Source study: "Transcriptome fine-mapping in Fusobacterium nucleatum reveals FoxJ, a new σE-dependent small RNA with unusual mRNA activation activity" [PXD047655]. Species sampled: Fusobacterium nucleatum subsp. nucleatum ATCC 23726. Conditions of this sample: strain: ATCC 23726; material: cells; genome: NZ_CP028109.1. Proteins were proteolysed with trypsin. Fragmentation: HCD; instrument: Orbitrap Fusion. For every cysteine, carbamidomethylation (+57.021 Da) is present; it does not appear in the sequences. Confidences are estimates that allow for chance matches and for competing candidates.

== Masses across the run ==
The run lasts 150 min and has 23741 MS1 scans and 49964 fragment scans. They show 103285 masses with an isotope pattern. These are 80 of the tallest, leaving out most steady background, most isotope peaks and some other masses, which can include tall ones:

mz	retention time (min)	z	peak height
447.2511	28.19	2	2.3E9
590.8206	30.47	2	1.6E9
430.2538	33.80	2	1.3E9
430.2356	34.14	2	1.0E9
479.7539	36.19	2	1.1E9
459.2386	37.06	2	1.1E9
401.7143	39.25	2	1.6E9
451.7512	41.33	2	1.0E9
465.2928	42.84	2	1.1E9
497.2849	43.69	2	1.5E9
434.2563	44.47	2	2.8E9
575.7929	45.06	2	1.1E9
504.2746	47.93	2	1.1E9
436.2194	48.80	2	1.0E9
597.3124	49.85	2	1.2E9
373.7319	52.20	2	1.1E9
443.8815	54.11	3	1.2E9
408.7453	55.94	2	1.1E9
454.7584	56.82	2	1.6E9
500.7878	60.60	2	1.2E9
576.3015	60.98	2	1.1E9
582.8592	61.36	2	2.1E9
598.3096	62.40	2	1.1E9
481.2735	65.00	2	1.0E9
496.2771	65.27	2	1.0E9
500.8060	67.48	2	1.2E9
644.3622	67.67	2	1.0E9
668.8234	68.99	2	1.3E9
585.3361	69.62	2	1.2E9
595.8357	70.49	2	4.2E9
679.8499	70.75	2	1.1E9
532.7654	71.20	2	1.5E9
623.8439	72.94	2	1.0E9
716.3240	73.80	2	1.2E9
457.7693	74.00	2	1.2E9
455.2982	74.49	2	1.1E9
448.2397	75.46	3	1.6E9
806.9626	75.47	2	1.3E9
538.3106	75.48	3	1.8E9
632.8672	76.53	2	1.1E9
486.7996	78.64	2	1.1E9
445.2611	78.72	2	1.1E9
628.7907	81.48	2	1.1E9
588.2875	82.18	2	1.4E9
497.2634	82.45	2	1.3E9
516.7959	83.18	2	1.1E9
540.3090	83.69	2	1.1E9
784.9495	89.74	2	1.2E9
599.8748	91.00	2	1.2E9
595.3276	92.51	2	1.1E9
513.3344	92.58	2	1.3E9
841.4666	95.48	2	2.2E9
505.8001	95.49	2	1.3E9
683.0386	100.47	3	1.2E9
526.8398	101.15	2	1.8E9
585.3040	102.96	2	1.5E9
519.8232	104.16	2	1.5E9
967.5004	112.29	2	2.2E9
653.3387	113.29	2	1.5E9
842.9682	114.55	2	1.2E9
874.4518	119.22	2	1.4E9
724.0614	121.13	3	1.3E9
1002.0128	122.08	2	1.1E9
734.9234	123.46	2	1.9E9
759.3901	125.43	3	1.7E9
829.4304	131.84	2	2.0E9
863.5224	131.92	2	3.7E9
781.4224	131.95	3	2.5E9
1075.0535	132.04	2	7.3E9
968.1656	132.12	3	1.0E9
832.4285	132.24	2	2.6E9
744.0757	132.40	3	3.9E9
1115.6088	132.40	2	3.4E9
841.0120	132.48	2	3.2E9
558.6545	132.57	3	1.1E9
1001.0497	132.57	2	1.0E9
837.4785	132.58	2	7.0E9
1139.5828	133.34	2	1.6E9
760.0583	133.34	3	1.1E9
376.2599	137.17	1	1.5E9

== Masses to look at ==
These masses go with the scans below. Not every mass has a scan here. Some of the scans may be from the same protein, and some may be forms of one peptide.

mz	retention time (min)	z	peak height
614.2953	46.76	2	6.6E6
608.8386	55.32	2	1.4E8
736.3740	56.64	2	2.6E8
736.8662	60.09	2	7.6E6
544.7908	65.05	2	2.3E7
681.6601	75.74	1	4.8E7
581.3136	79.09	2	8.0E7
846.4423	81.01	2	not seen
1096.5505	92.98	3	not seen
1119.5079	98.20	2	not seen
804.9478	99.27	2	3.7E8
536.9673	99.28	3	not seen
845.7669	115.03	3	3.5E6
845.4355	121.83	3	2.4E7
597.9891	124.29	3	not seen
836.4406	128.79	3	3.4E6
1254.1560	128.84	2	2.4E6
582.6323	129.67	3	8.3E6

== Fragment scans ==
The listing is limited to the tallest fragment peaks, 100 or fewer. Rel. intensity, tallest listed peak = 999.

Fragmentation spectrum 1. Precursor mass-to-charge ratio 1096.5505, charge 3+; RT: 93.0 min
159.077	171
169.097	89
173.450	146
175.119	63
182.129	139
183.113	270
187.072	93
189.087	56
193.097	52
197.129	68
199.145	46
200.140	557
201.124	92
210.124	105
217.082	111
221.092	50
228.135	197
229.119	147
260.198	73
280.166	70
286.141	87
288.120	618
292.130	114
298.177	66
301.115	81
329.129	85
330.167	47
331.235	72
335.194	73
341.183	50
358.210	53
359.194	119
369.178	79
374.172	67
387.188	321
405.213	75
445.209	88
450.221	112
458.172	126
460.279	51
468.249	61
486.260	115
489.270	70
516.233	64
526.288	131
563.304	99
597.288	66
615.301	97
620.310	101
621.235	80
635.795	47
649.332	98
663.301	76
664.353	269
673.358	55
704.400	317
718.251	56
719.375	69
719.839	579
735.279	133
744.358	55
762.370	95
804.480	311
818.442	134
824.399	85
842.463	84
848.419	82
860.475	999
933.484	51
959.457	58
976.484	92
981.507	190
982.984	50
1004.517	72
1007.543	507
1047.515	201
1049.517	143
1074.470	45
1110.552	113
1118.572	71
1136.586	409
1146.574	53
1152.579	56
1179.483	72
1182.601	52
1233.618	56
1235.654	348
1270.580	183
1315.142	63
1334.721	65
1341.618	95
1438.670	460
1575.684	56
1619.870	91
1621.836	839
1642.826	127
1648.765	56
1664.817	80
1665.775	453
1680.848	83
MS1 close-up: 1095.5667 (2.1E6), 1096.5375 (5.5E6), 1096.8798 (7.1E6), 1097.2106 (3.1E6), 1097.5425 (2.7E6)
Annotation: 358.210 y3, 649.332 y5, 933.484 y8, 1004.517 y9, 159.077 b2, 341.183 y3-NH3, 1642.826 b15-NH3
Plausible peptides:
1. TGMVDEIVPLYDLRGYIQ[Deamidated]AFANAVYQNPK isolated at M+1: 40%
2. TGMVDEIVPLYDLRGYIQAFANAVYQNPK isolated at M+2: 15%
Either deamidation, or the instrument picked a heavier isotope.
Protein: a variant or close relative of Glutaconyl-CoA decarboxylase subunit alpha (gcdA, D5RC23), if the peptide is right

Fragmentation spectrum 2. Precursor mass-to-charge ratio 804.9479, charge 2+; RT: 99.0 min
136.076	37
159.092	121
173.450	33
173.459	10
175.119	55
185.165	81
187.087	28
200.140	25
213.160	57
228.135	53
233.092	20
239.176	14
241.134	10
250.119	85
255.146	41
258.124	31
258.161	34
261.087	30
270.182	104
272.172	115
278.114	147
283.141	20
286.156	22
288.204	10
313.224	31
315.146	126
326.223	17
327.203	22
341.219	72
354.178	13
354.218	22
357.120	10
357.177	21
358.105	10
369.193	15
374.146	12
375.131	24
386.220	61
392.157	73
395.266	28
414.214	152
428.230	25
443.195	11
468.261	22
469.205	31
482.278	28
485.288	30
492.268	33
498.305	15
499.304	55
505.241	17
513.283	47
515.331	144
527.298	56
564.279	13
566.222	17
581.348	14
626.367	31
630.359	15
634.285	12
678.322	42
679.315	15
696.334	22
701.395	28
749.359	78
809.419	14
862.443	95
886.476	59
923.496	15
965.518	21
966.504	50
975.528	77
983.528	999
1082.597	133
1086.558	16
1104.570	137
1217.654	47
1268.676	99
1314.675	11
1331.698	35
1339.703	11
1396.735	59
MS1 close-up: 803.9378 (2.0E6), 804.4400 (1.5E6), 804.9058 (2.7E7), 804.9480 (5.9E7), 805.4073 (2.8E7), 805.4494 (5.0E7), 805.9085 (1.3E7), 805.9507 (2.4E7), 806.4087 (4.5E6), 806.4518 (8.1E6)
Annotation: 175.119 y1, 288.204 y2, 515.331 y4, 630.359 y5, 701.395 y6, 886.476 y8, 983.528 y9, 492.268 y9++, 1082.597 y10, 1268.676 y11, 1339.703 y12, 1396.735 y13, 213.160 b2, 270.182 b3, 341.219 b4, 527.298 b5, 626.367 b6, 498.305 y4-NH3, 965.518 y9-H2O, 966.504 y9-NH3, 185.165 a2, 313.224 a4, 499.304 a5, 200.140 int. NL-CO, 228.135 int. NL, 258.124 int. AW, 258.161 int. WV-CO, 283.141 int. PGQ, 286.156 int. WV, 315.146 int. GAW, 354.178 int. PGQA, 414.214 int. VGAW, 469.205 int. PGQAD, 159.092 imm(W)
Plausible peptides:
1. IVGAWVPGQADNLLR: 99%
Protein: Glutaconyl-CoA decarboxylase subunit alpha (gcdA, D5RC23)
Further peaks fit a co-eluting peptide: NYNIEILANYEPR, charge 2, m/z 804.91; its peaks: 272.172 y2, 278.114 b2, 392.157 b3, 505.241 b4, 564.279 y4, 634.285 b5, 678.322 y5, 749.359 y6, 862.443 y7, 975.528 y8, 1104.570 y9, 1217.654 y10, 1331.698 y11

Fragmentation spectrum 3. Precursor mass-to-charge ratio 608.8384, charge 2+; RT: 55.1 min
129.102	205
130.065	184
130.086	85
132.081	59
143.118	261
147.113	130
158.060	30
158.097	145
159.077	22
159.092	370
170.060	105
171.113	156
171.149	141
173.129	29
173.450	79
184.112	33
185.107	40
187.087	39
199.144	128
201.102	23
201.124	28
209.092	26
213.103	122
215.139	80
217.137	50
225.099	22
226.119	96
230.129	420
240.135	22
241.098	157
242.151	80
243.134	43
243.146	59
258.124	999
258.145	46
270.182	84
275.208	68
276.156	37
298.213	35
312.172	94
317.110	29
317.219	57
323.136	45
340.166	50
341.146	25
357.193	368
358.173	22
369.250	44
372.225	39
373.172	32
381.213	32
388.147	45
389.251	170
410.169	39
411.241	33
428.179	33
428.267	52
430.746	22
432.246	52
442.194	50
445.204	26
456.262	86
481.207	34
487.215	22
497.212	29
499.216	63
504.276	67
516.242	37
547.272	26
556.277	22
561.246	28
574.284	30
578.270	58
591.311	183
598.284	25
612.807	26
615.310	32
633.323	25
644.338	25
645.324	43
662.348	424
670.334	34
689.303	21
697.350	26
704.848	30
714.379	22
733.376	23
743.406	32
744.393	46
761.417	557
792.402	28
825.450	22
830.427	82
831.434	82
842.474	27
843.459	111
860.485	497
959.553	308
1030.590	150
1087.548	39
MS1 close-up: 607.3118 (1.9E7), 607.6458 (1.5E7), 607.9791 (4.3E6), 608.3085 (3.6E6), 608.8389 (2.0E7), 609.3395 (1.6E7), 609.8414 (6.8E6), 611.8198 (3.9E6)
Annotation: 147.113 y1, 275.208 y2, 389.251 y3, 504.276 y4, 591.311 y5, 662.348 y6, 761.417 y7, 381.213 y7++, 860.485 y8, 430.746 y8++, 959.553 y9, 1030.590 y10, 258.124 b2, 357.193 b3, 456.262 b4, 129.102 y1-H2O, 130.086 y1-NH3, 372.225 y3-NH3, 574.284 y5-NH3, 644.338 y6-H2O, 645.324 y6-NH3, 743.406 y7-H2O, 744.393 y7-NH3, 842.474 y8-H2O, 843.459 y8-NH3, 230.129 a2, 428.267 a4, 143.118 int. AV-CO, 159.077 int. AS, 171.113 int. AV, 171.149 int. VV-CO, 199.144 int. VV, 240.135 int. VAS-H2O, 243.146 int. NK, 258.145 int. VAS, 270.182 int. AVV, 298.213 int. VVV, 317.110 int. SDN, 358.173 int. DNK, 369.250 int. AVVV, 373.172 int. VASD, 388.147 int. ASDN, 445.204 int. SDNK, 159.092 imm(W)
Plausible peptides:
1. WAVVVASDNKK: 99%
Protein: Glutaconyl-CoA decarboxylase subunit alpha (gcdA, D5RC23)

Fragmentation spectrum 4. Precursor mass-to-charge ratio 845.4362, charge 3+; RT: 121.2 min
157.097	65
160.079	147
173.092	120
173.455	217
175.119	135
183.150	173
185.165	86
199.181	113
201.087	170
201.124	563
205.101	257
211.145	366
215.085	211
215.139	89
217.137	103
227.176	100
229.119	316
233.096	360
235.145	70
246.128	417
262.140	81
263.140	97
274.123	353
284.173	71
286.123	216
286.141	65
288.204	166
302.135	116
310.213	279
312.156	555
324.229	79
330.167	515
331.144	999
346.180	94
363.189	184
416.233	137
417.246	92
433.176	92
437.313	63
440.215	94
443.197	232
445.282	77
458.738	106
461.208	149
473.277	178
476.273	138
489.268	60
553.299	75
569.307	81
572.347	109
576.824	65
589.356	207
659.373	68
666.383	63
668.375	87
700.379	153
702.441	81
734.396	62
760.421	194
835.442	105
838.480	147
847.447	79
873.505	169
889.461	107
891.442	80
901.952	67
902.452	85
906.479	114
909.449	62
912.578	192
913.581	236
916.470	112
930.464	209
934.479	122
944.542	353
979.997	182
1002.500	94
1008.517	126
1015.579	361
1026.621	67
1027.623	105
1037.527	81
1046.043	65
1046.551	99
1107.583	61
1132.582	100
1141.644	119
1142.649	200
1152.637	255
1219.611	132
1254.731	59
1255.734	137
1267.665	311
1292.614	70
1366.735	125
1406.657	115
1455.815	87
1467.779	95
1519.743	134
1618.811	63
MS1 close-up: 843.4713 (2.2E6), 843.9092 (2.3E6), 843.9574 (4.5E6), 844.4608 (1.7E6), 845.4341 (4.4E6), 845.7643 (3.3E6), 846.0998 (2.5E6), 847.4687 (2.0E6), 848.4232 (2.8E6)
Annotation: 889.461 y7, 1132.582 y10, 1292.614 y11, 1406.657 y12, 1519.743 y13, 1618.811 y14, 891.442 y15++, 1046.043 y18++, 274.123 b2, 331.144 b3, 1037.527 y18-NH3++, 246.128 a2, 1046.551 y18++ iso1
Plausible peptides:
1. CLGIPLVYVLNCSGVKLDEQEK: 90%
Protein: Glutaconyl-CoA decarboxylase subunit alpha (gcdA, D5RC23)

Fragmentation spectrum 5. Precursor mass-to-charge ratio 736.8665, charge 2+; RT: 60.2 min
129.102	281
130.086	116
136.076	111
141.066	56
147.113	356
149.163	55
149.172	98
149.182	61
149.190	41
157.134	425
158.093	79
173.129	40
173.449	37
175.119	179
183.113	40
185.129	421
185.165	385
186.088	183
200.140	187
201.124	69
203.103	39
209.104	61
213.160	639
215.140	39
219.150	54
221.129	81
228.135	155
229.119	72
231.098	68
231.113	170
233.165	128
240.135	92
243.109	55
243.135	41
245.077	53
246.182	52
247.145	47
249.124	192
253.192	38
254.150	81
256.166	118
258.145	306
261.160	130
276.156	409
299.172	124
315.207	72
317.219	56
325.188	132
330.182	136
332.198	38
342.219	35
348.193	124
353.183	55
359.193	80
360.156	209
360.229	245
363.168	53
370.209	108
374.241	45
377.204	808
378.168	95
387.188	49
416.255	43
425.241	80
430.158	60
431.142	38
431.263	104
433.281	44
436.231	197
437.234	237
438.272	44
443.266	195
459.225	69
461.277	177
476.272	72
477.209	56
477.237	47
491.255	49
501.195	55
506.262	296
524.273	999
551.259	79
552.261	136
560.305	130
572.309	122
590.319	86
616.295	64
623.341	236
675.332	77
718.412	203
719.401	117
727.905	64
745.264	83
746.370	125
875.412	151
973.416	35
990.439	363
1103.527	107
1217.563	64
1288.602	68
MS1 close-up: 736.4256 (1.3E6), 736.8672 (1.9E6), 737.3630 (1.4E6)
Annotation: 147.113 y1, 246.182 y2, 317.219 y3, 431.263 y4, 560.305 y5, 675.332 y6, 746.370 y7, 875.412 y8, 990.439 y9, 1103.527 y10, 552.261 y10++, 1217.563 y11, 1288.602 y12, 185.129 b2, 256.166 b3, 370.209 b4, 129.102 y1-H2O, 130.086 y1-NH3, 973.416 y9-NH3, 353.183 b4-NH3, 157.134 a2, 299.172 int. LAN, 430.158 int. AN[Deamidated]EN, 431.142 int. DEAN[Deamidated]
Plausible peptides:
1. ALANIDEAN[Deamidated]ENAVK: 99%
Protein: Glutaconyl-CoA decarboxylase subunit alpha (gcdA, D5RC23)

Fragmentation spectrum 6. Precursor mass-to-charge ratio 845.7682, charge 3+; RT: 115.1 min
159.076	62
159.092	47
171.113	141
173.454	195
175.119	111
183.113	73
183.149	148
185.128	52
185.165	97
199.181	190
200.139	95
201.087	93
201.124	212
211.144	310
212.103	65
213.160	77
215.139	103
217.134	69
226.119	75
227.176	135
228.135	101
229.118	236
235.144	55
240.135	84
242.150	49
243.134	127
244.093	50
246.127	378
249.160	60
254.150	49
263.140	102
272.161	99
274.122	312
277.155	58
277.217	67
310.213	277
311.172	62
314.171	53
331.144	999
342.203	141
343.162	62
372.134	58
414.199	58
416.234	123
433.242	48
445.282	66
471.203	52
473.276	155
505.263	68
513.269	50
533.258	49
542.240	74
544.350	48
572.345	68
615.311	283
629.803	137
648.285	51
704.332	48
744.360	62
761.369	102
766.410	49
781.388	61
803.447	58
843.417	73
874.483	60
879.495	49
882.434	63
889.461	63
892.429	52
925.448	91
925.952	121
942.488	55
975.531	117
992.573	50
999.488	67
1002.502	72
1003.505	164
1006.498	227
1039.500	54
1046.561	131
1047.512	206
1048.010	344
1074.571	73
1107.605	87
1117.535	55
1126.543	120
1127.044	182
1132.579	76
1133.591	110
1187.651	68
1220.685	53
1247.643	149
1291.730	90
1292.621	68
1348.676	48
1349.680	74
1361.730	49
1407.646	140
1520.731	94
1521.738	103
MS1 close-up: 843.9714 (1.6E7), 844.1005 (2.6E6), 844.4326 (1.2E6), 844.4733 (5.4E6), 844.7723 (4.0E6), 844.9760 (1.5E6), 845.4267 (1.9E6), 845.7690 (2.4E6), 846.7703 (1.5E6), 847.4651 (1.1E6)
Against scan 4, the neutral mass is about 1.00 Da heavier. The peaks in common include that scan's b2, b3, y7, y10 and y11. Moved by the same mass: scan 4's y12 to 1407.646, y13 to 1520.731.
Annotation: 533.258 y4, 648.285 y5, 761.369 y6, 889.461 y7, 1132.579 y10, 1292.621 y11, 1407.646 y12, 704.332 y12++, 1520.731 y13, 274.122 b2, 331.144 b3, 246.127 a2, 310.213 int. PLV, 473.276 int. PLVY, 572.345 int. PLVYV, 1521.738 y13 iso1
Plausible peptides:
1. CLGIPLVYVLN[Deamidated]CSGVKLDEQEK: 90%
Protein: Glutaconyl-CoA decarboxylase subunit alpha (gcdA, D5RC23)

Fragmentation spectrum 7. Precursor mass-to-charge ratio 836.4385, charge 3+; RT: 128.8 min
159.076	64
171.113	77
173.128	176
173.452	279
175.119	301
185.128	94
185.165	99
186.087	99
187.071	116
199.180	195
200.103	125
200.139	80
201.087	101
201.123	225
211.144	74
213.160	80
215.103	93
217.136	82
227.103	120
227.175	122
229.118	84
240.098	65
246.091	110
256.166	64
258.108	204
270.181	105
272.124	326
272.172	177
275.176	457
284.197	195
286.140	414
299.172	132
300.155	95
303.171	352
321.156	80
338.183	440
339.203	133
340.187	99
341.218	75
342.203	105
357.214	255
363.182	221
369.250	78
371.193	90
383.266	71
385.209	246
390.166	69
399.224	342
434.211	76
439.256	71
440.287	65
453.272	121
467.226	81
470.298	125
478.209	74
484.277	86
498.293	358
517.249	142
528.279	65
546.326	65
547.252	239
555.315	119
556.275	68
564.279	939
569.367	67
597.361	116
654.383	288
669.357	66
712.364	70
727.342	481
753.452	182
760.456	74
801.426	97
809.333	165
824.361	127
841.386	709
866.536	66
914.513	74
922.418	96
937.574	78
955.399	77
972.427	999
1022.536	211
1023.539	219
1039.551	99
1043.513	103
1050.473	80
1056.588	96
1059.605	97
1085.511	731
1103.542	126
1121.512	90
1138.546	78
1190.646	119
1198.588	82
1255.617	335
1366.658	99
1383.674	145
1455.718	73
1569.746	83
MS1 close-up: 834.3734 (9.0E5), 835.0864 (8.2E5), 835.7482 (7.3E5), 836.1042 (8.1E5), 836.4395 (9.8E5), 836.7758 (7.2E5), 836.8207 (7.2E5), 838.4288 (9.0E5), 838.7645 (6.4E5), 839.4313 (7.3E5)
Annotation: 175.119 y1, 338.183 y2, 467.226 y3, 564.279 y4, 727.342 y5, 841.386 y6, 215.103 b2, 272.124 b3, 385.209 b4, 498.293 b5, 597.361 b6, 654.383 b7, 753.452 b8, 321.156 y2-NH3, 547.252 y4-NH3, 824.361 y6-NH3, 357.214 a4, 470.298 a5, 569.367 a6, 256.166 int. VGV, 270.181 int. LVG, 284.197 int. GLL, 286.140 int. DGL, 299.172 int. QGL, 369.250 int. LVGV, 383.266 int. GLLV, 390.166 int. YPE, 399.224 int. DGLL
Plausible peptides:
1. VDGLLVGVVANAQGLLM[Oxidation]NYPEYR: 99%
Protein: a variant or close relative of Glutaconyl-CoA decarboxylase subunit alpha (gcdA, D5RC23)

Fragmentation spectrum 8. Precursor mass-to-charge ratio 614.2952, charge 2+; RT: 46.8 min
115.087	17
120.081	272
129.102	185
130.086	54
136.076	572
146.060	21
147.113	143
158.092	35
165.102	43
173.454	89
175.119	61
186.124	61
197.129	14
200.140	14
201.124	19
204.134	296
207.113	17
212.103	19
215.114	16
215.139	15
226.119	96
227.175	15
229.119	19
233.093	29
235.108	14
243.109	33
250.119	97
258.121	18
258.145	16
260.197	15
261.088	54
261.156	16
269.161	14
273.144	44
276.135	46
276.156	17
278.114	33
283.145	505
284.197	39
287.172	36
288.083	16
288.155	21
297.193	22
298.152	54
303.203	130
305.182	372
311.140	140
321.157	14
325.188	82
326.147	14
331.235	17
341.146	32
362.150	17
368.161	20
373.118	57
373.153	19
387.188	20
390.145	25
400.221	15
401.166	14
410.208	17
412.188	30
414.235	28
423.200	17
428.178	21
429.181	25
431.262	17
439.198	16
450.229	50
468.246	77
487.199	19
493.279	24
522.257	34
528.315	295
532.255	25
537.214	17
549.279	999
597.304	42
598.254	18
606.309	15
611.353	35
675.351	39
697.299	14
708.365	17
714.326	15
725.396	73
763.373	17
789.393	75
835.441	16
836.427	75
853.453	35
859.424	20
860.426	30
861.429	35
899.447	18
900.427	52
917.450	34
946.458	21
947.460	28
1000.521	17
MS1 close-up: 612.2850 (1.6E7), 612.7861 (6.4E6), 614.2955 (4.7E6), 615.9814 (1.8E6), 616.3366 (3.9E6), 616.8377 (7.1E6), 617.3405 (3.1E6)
Annotation: 147.113 y1, 204.134 y2, 303.203 y3, 431.262 y4, 528.315 y5, 675.351 y6, 789.393 y7, 917.450 y8, 311.140 b2, 439.198 b3, 129.102 y1-H2O, 130.086 y1-NH3, 186.124 y2-H2O, 414.235 y4-NH3, 611.353 y6-CH4SO, 725.396 y7-CH4SO, 853.453 y8-CH4SO, 900.427 y8-NH3, 1000.521 y9-CH4SO, 283.145 a2, 325.188 int. PQV, 373.153 int. M[Oxidation]PQ, 390.145 int. QNM[Oxidation], 487.199 int. QNM[Oxidation]P, 537.214 int. FQNM[Oxidation], 120.081 imm(F), 136.076 imm(Y)
Plausible peptides:
1. YFQNM[Oxidation]PQVGK: 99%
Protein: Glutaconyl-CoA decarboxylase subunit alpha (gcdA, D5RC23)

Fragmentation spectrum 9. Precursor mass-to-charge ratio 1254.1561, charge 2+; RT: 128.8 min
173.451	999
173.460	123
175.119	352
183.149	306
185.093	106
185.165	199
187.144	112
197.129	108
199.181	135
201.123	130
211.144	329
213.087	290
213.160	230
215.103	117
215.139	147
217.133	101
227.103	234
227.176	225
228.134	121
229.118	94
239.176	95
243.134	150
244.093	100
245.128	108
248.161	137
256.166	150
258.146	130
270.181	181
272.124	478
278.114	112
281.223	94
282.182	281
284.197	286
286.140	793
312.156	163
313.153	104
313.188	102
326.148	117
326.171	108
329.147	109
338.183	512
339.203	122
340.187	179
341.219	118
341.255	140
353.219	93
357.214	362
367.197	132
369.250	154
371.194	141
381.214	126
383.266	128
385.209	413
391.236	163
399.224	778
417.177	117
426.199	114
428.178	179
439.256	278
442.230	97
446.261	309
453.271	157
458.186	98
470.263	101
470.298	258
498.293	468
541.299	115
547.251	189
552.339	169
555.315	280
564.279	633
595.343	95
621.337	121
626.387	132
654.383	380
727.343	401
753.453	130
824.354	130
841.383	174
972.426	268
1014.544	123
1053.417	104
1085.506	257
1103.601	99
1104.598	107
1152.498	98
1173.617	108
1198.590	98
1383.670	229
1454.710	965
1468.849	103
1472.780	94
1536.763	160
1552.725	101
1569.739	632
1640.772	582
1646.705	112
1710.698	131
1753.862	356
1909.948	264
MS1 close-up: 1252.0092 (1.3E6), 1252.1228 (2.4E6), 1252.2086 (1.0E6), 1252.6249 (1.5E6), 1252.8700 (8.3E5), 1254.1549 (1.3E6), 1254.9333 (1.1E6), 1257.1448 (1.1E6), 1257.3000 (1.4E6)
The same neutral mass as scan 7, at another charge and at about the same time. Recurring here: scan 7's b5, b7, b8, y1, y2, y4, y5 and y6.
Annotation: 175.119 y1, 338.183 y2, 564.279 y4, 727.343 y5, 841.383 y6, 215.103 b2, 272.124 b3, 385.209 b4, 498.293 b5, 654.383 b7, 753.453 b8, 547.251 y4-NH3, 824.354 y6-NH3, 367.197 b4-H2O, 357.214 a4, 470.298 a5, 626.387 a7, 256.166 int. VGV, 270.181 int. LVG, 284.197 int. GLL, 286.140 int. DGL, 369.250 int. LVGV, 383.266 int. GLLV, 399.224 int. DGLL
Plausible peptides:
1. VDGLLVGVVANAQGLLM[Oxidation]NYPEYR: 98%
Protein: a variant or close relative of Glutaconyl-CoA decarboxylase subunit alpha (gcdA, D5RC23)

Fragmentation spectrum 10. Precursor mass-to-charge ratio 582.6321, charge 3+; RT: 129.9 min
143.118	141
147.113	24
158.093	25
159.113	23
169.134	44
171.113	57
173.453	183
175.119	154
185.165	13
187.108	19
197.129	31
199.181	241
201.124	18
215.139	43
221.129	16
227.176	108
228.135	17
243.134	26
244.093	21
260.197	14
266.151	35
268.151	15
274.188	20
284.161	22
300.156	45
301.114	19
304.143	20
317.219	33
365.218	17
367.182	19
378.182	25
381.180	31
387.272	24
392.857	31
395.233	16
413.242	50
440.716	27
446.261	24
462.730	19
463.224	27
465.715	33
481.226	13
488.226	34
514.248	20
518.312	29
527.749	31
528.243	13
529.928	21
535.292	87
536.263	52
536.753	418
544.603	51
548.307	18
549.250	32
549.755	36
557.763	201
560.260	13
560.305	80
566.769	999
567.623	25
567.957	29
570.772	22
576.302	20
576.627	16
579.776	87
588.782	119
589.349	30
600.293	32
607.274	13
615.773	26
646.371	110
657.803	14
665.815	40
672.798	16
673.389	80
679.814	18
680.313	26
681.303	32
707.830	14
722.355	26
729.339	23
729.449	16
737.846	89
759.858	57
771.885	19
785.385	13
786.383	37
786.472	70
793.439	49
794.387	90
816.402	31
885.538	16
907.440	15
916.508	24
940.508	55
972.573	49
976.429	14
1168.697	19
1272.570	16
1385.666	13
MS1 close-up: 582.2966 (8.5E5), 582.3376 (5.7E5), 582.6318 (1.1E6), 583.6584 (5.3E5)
Annotation: -
Plausible peptides: not identified
Several fragments fit a peptide of similar m/z: GIEIYPVSVLLNEGLK, charge 3, m/z 582.00; its peaks: 147.113 y1, 171.113 b2, 260.197 y2, 300.156 b3, 317.219 y3, 413.242 b4, 446.261 y4, 560.305 y5, 576.302 b5, 673.389 y6, 786.472 y7, 885.538 y8, 972.573 y9, 1168.697 y11

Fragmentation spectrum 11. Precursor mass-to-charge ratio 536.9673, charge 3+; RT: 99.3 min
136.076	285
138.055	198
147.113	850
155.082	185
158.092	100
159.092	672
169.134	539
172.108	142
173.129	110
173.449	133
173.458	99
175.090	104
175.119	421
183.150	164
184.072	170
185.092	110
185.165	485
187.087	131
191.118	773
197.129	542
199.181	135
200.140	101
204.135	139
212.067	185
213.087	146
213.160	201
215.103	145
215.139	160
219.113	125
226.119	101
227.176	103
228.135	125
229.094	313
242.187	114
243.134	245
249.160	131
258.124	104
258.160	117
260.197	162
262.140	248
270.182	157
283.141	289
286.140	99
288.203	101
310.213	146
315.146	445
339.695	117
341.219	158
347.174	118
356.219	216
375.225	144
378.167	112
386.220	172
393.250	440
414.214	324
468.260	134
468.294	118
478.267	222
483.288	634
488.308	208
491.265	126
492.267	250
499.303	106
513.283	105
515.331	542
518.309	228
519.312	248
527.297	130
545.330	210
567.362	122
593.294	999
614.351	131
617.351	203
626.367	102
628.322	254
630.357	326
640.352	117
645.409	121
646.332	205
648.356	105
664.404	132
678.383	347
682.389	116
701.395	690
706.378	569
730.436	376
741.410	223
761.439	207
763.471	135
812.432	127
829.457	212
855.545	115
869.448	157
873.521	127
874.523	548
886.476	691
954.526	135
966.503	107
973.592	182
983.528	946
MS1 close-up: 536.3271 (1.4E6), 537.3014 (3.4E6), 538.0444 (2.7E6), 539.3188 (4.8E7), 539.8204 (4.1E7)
Same neutral mass as scan 2, in a different charge state and at about the same time. Shared peaks include scan 2's y1, y2, y4, y5, y6, y8, y9 and y9++.
Annotation: 175.119 y1, 288.203 y2, 515.331 y4, 630.357 y5, 701.395 y6, 829.457 y7, 886.476 y8, 983.528 y9, 492.267 y9++, 213.160 b2, 270.182 b3, 341.219 b4, 527.297 b5, 626.367 b6, 158.092 y1-NH3, 812.432 y7-NH3, 869.448 y8-NH3, 966.503 y9-NH3, 185.165 a2, 242.187 a3, 499.303 a5, 228.135 int. VGA, 283.141 int. PGQ, 315.146 int. GAW, 414.214 int. VGAW, 159.092 imm(W)
Plausible peptides:
1. IVGAWVPGQADNLLR: 99%
Protein: Glutaconyl-CoA decarboxylase subunit alpha (gcdA, D5RC23)
Further peaks fit a co-eluting peptide: NNILELIDK, charge 2, m/z 536.31; its peaks: 147.113 y1, 229.094 b2, 262.140 y2, 375.225 y3, 488.308 y4, 617.351 y5, 730.436 y6

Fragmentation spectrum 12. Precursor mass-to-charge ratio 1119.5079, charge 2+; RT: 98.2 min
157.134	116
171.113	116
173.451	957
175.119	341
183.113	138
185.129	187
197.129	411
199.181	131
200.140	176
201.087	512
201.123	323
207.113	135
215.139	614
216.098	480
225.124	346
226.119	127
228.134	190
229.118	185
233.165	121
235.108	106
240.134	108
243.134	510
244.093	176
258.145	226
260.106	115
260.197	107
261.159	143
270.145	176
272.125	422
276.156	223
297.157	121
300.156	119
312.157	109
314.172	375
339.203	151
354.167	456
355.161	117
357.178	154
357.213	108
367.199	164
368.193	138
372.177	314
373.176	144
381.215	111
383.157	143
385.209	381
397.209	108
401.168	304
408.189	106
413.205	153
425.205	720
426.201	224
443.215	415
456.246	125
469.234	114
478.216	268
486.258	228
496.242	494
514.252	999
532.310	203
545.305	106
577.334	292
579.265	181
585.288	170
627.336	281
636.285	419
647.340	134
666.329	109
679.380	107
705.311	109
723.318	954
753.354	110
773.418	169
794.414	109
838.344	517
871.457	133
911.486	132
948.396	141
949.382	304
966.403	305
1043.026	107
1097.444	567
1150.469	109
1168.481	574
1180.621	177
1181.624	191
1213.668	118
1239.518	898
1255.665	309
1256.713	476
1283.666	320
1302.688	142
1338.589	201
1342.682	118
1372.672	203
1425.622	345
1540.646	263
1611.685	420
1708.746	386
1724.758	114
Annotation: 276.156 y2, 478.216 y4, 579.265 y5, 636.285 y6, 723.318 y7, 838.344 y8, 966.403 y9, 1097.444 y10, 1168.481 y11, 1239.518 y12, 1338.589 y13, 1425.622 y14, 1540.646 y15, 1611.685 y16, 1724.758 y17, 243.134 b2, 372.177 b3, 443.215 b4, 514.252 b5, 627.336 b6, 258.145 y2-H2O, 373.176 y3-H2O, 705.311 y7-H2O, 948.396 y9-H2O, 949.382 y9-NH3, 1150.469 y11-H2O, 225.124 b2-H2O, 354.167 b3-H2O, 425.205 b4-H2O, 496.242 b5-H2O, 215.139 a2, 486.258 a5, 157.134 int. AI-CO, 171.113 int. VA, 185.129 int. AI, 201.087 int. EA, 216.098 int. QD-CO, 244.093 int. QD, 260.106 int. MQ, 272.125 int. EAA, 300.156 int. IAD, 314.172 int. IEA, 385.209 int. IEAA
Plausible peptides:
1. EIEAAIADSVAAMQDSGTSDEK: 99%
Protein: Glutaconyl-CoA decarboxylase subunit alpha (gcdA, D5RC23)

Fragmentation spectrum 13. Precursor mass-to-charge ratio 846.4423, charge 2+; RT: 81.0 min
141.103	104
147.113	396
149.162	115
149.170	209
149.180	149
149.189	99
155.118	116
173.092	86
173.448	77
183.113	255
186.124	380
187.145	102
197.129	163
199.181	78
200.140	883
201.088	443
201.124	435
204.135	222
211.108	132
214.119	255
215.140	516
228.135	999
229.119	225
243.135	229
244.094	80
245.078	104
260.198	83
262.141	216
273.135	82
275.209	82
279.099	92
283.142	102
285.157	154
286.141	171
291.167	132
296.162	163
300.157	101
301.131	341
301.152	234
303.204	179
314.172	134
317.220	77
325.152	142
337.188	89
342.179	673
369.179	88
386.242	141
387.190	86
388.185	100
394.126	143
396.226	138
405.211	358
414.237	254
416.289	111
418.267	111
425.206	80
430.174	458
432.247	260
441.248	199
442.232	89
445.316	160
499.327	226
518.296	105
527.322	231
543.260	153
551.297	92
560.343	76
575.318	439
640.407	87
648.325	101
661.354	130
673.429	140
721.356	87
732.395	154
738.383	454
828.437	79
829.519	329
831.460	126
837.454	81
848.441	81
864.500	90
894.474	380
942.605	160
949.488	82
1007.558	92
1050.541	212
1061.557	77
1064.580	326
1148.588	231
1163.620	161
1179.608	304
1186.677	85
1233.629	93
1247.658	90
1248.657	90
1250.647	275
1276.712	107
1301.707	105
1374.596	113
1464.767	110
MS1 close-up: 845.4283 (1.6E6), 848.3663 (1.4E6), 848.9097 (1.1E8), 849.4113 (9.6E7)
Annotation: 147.113 y1, 275.209 y2, 445.316 y4, 560.343 y5, 673.429 y6, 829.519 y8, 942.605 y9, 1186.677 y11, 732.395 y13++, 229.119 b2, 527.322 y10-H2O++, 211.108 b2-H2O, 201.124 a2, 837.454 precursor-H2O++
Plausible peptides:
1. EVYNDEIGVIDGIKK: 85%
Protein: a variant or close relative of Glutaconyl-CoA decarboxylase subunit alpha (gcdA, D5RC23)

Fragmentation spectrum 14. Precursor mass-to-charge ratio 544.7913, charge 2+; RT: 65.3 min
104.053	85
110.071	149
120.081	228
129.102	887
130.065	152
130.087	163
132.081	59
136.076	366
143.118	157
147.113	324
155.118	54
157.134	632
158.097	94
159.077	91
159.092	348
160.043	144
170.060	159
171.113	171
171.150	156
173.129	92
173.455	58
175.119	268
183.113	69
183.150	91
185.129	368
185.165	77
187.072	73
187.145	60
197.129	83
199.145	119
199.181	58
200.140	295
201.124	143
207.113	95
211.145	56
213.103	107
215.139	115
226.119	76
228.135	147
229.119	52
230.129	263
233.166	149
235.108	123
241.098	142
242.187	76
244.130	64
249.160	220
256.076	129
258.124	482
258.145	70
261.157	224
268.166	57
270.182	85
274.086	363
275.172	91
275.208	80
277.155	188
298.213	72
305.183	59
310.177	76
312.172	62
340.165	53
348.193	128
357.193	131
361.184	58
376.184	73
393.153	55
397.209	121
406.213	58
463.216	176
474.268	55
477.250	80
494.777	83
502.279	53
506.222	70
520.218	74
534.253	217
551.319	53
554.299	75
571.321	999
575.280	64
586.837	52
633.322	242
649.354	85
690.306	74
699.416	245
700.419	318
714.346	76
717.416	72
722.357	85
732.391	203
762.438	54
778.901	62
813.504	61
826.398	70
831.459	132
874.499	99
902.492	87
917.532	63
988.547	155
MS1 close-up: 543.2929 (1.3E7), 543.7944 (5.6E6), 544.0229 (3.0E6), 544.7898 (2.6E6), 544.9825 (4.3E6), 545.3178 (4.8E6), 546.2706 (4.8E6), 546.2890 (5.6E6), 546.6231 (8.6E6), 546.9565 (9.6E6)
Compared with scan 3, this peptide measures about 128.09 Da lighter. Shared peaks include that scan's b2, b3 and y1. Moved by the same mass: scan 3's y3 to 261.157 (y2 here), y4 to 376.184 (y3 here), y5 to 463.216 (y4 here), y6 to 534.253 (y5 here), y7 to 633.322 (y6 here).
Annotation: 147.113 y1, 261.157 y2, 376.184 y3, 463.216 y4, 534.253 y5, 633.322 y6, 732.391 y7, 831.459 y8, 902.492 y9, 258.124 b2, 357.193 b3, 129.102 y1-H2O, 130.087 y1-NH3, 244.130 y2-NH3, 230.129 a2, 258.145 int. VAS, 270.182 int. AVV, 298.213 int. VVV, 159.092 imm(W)
Plausible peptides:
1. WAVVVASDNK: 99%
Protein: Glutaconyl-CoA decarboxylase subunit alpha (gcdA, D5RC23)

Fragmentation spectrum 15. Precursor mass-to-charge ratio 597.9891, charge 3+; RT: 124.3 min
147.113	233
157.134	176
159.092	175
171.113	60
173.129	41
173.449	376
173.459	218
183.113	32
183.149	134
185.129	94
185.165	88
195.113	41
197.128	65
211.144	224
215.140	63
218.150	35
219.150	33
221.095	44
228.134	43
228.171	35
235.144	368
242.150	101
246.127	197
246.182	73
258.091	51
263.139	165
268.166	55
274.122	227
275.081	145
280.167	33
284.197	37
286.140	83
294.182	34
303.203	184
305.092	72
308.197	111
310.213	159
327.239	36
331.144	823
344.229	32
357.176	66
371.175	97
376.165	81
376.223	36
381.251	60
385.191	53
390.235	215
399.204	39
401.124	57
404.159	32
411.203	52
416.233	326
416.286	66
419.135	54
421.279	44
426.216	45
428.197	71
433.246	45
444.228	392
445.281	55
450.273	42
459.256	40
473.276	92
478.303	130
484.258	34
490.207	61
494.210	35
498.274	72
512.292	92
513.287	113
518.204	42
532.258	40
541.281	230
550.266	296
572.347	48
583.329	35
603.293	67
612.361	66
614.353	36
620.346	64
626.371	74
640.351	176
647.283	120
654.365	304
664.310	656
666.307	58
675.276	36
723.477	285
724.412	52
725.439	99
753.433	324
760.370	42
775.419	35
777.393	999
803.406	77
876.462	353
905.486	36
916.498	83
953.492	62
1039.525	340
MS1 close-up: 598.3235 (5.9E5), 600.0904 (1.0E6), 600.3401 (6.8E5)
Against scan 4, this peptide measures about 742.34 Da lighter. The peaks in common include that scan's b2 and b3. Shifted by that mass: that scan's y10 to 390.235 (y4 here), y11 to 550.266 (y5 here), y12 to 664.310 (y6 here), y13 to 777.393 (y7 here), y14 to 876.462 (y8 here).
Annotation: 147.113 y1, 246.182 y2, 303.203 y3, 390.235 y4, 550.266 y5, 664.310 y6, 777.393 y7, 876.462 y8, 1039.525 y9, 274.122 b2, 331.144 b3, 444.228 b4, 541.281 b5, 654.365 b6, 753.433 b7, 916.498 b8, 228.171 y2-H2O, 532.258 y5-H2O, 647.283 y6-NH3, 760.370 y7-NH3, 426.216 b4-H2O, 246.127 a2, 416.233 a4, 513.287 a5, 626.371 a6, 725.439 a7, 171.113 int. LG, 183.149 int. IP-CO, 211.144 int. IP, 228.134 int. LN, 235.144 int. VY-CO, 263.139 int. VY, 268.166 int. GIP, 275.081 int. NC, 284.197 int. LGI, 305.092 int. CSG, 310.213 int. PLV, 376.223 int. LVY, 381.251 int. LGIP, 404.159 int. CSGV, 419.135 int. NCSG, 473.276 int. PLVY, 572.347 int. PLVYV
Plausible peptides:
1. CLGIPLVYVLNCSGVK: 99%
Protein: Glutaconyl-CoA decarboxylase subunit alpha (gcdA, D5RC23)

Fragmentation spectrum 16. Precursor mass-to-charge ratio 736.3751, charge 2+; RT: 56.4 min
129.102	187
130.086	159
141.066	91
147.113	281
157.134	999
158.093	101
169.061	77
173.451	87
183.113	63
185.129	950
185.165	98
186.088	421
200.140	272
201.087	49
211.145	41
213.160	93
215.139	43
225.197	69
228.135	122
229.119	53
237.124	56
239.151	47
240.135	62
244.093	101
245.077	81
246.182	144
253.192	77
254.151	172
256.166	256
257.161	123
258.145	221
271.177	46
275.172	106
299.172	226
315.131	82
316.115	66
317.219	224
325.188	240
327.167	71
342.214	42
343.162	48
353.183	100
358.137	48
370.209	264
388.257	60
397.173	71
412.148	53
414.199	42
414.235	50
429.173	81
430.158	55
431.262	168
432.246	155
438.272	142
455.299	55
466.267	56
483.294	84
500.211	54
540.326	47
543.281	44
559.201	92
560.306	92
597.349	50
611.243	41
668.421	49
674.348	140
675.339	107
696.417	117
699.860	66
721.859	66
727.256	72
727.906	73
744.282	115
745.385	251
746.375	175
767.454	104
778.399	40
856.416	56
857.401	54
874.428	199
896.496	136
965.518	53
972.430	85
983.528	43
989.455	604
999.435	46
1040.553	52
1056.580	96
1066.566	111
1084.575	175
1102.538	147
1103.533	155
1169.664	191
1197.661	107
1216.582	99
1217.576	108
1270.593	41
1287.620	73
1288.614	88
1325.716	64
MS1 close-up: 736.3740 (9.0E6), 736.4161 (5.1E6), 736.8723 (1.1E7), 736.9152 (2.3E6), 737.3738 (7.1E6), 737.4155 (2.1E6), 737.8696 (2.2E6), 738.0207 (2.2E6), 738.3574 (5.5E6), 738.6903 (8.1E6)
Compared with scan 5, the neutral mass is about 0.98 Da lighter. Recurring here: that scan's b2, b3, b4, y1, y2, y3, y4 and y5. Moved by the same mass: that scan's y6 to 674.348, y7 to 745.385, y8 to 874.428, y9 to 989.455, y10 to 1102.538.
Annotation: 147.113 y1, 246.182 y2, 317.219 y3, 431.262 y4, 560.306 y5, 674.348 y6, 745.385 y7, 874.428 y8, 989.455 y9, 1102.538 y10, 1216.582 y11, 1287.620 y12, 185.129 b2, 256.166 b3, 370.209 b4, 483.294 b5, 129.102 y1-H2O, 130.086 y1-NH3, 414.235 y4-NH3, 543.281 y5-NH3, 856.416 y8-H2O, 857.401 y8-NH3, 972.430 y9-NH3, 1270.593 y12-NH3, 353.183 b4-NH3, 466.267 b5-NH3, 157.134 a2, 342.214 a4, 455.299 a5, 158.093 int. AN-CO, 186.088 int. AN, 200.140 int. NI-CO, 201.087 int. EA, 228.135 int. NI, 229.119 int. ID, 244.093 int. NE, 245.077 int. DE, 299.172 int. LAN, 315.131 int. EAN, 316.115 int. DEA, 343.162 int. NID, 358.137 int. NEN, 414.199 int. ANID, 429.173 int. ANEN, 430.158 int. DEAN, 1103.533 y10 iso1, 1217.576 y11 iso1, 1288.614 y12 iso1
Plausible peptides:
1. ALANIDEANENAVK: 99%
Protein: Glutaconyl-CoA decarboxylase subunit alpha (gcdA, D5RC23)

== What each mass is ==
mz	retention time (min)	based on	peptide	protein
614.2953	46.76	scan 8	YFQNM[Oxidation]PQVGK	gcdA
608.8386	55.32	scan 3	WAVVVASDNKK	gcdA
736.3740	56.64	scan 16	ALANIDEANENAVK	gcdA
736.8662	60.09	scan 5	ALANIDEAN[Deamidated]ENAVK	gcdA
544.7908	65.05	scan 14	WAVVVASDNK	gcdA
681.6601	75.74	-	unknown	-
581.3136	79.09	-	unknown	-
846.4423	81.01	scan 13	EVYNDEIGVIDGIKK	a variant or close relative of gcdA
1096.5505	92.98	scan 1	TGMVDEIVPLYDLRGYIQ[Deamidated]AFANAVYQNPK isolated at M+1 (only a guess)	a variant or close relative of gcdA, if the peptide is right
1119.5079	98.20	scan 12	EIEAAIADSVAAMQDSGTSDEK	gcdA
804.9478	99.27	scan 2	IVGAWVPGQADNLLR	gcdA
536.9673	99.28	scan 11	IVGAWVPGQADNLLR	gcdA
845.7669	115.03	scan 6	CLGIPLVYVLN[Deamidated]CSGVKLDEQEK	gcdA
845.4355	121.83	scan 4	CLGIPLVYVLNCSGVKLDEQEK	gcdA
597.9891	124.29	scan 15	CLGIPLVYVLNCSGVK	gcdA
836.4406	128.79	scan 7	VDGLLVGVVANAQGLLM[Oxidation]NYPEYR	a variant or close relative of gcdA
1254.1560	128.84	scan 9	VDGLLVGVVANAQGLLM[Oxidation]NYPEYR	a variant or close relative of gcdA
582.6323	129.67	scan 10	unknown	-

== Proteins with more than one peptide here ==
- Scans 2, 3, 4, 5, 6, 7, 8, 9, 11, 12, 13, 14, 15 and 16: 10 peptides of Glutaconyl-CoA decarboxylase subunit alpha (gcdA, D5RC23) or of its close relatives. Scan 1 may belong here too.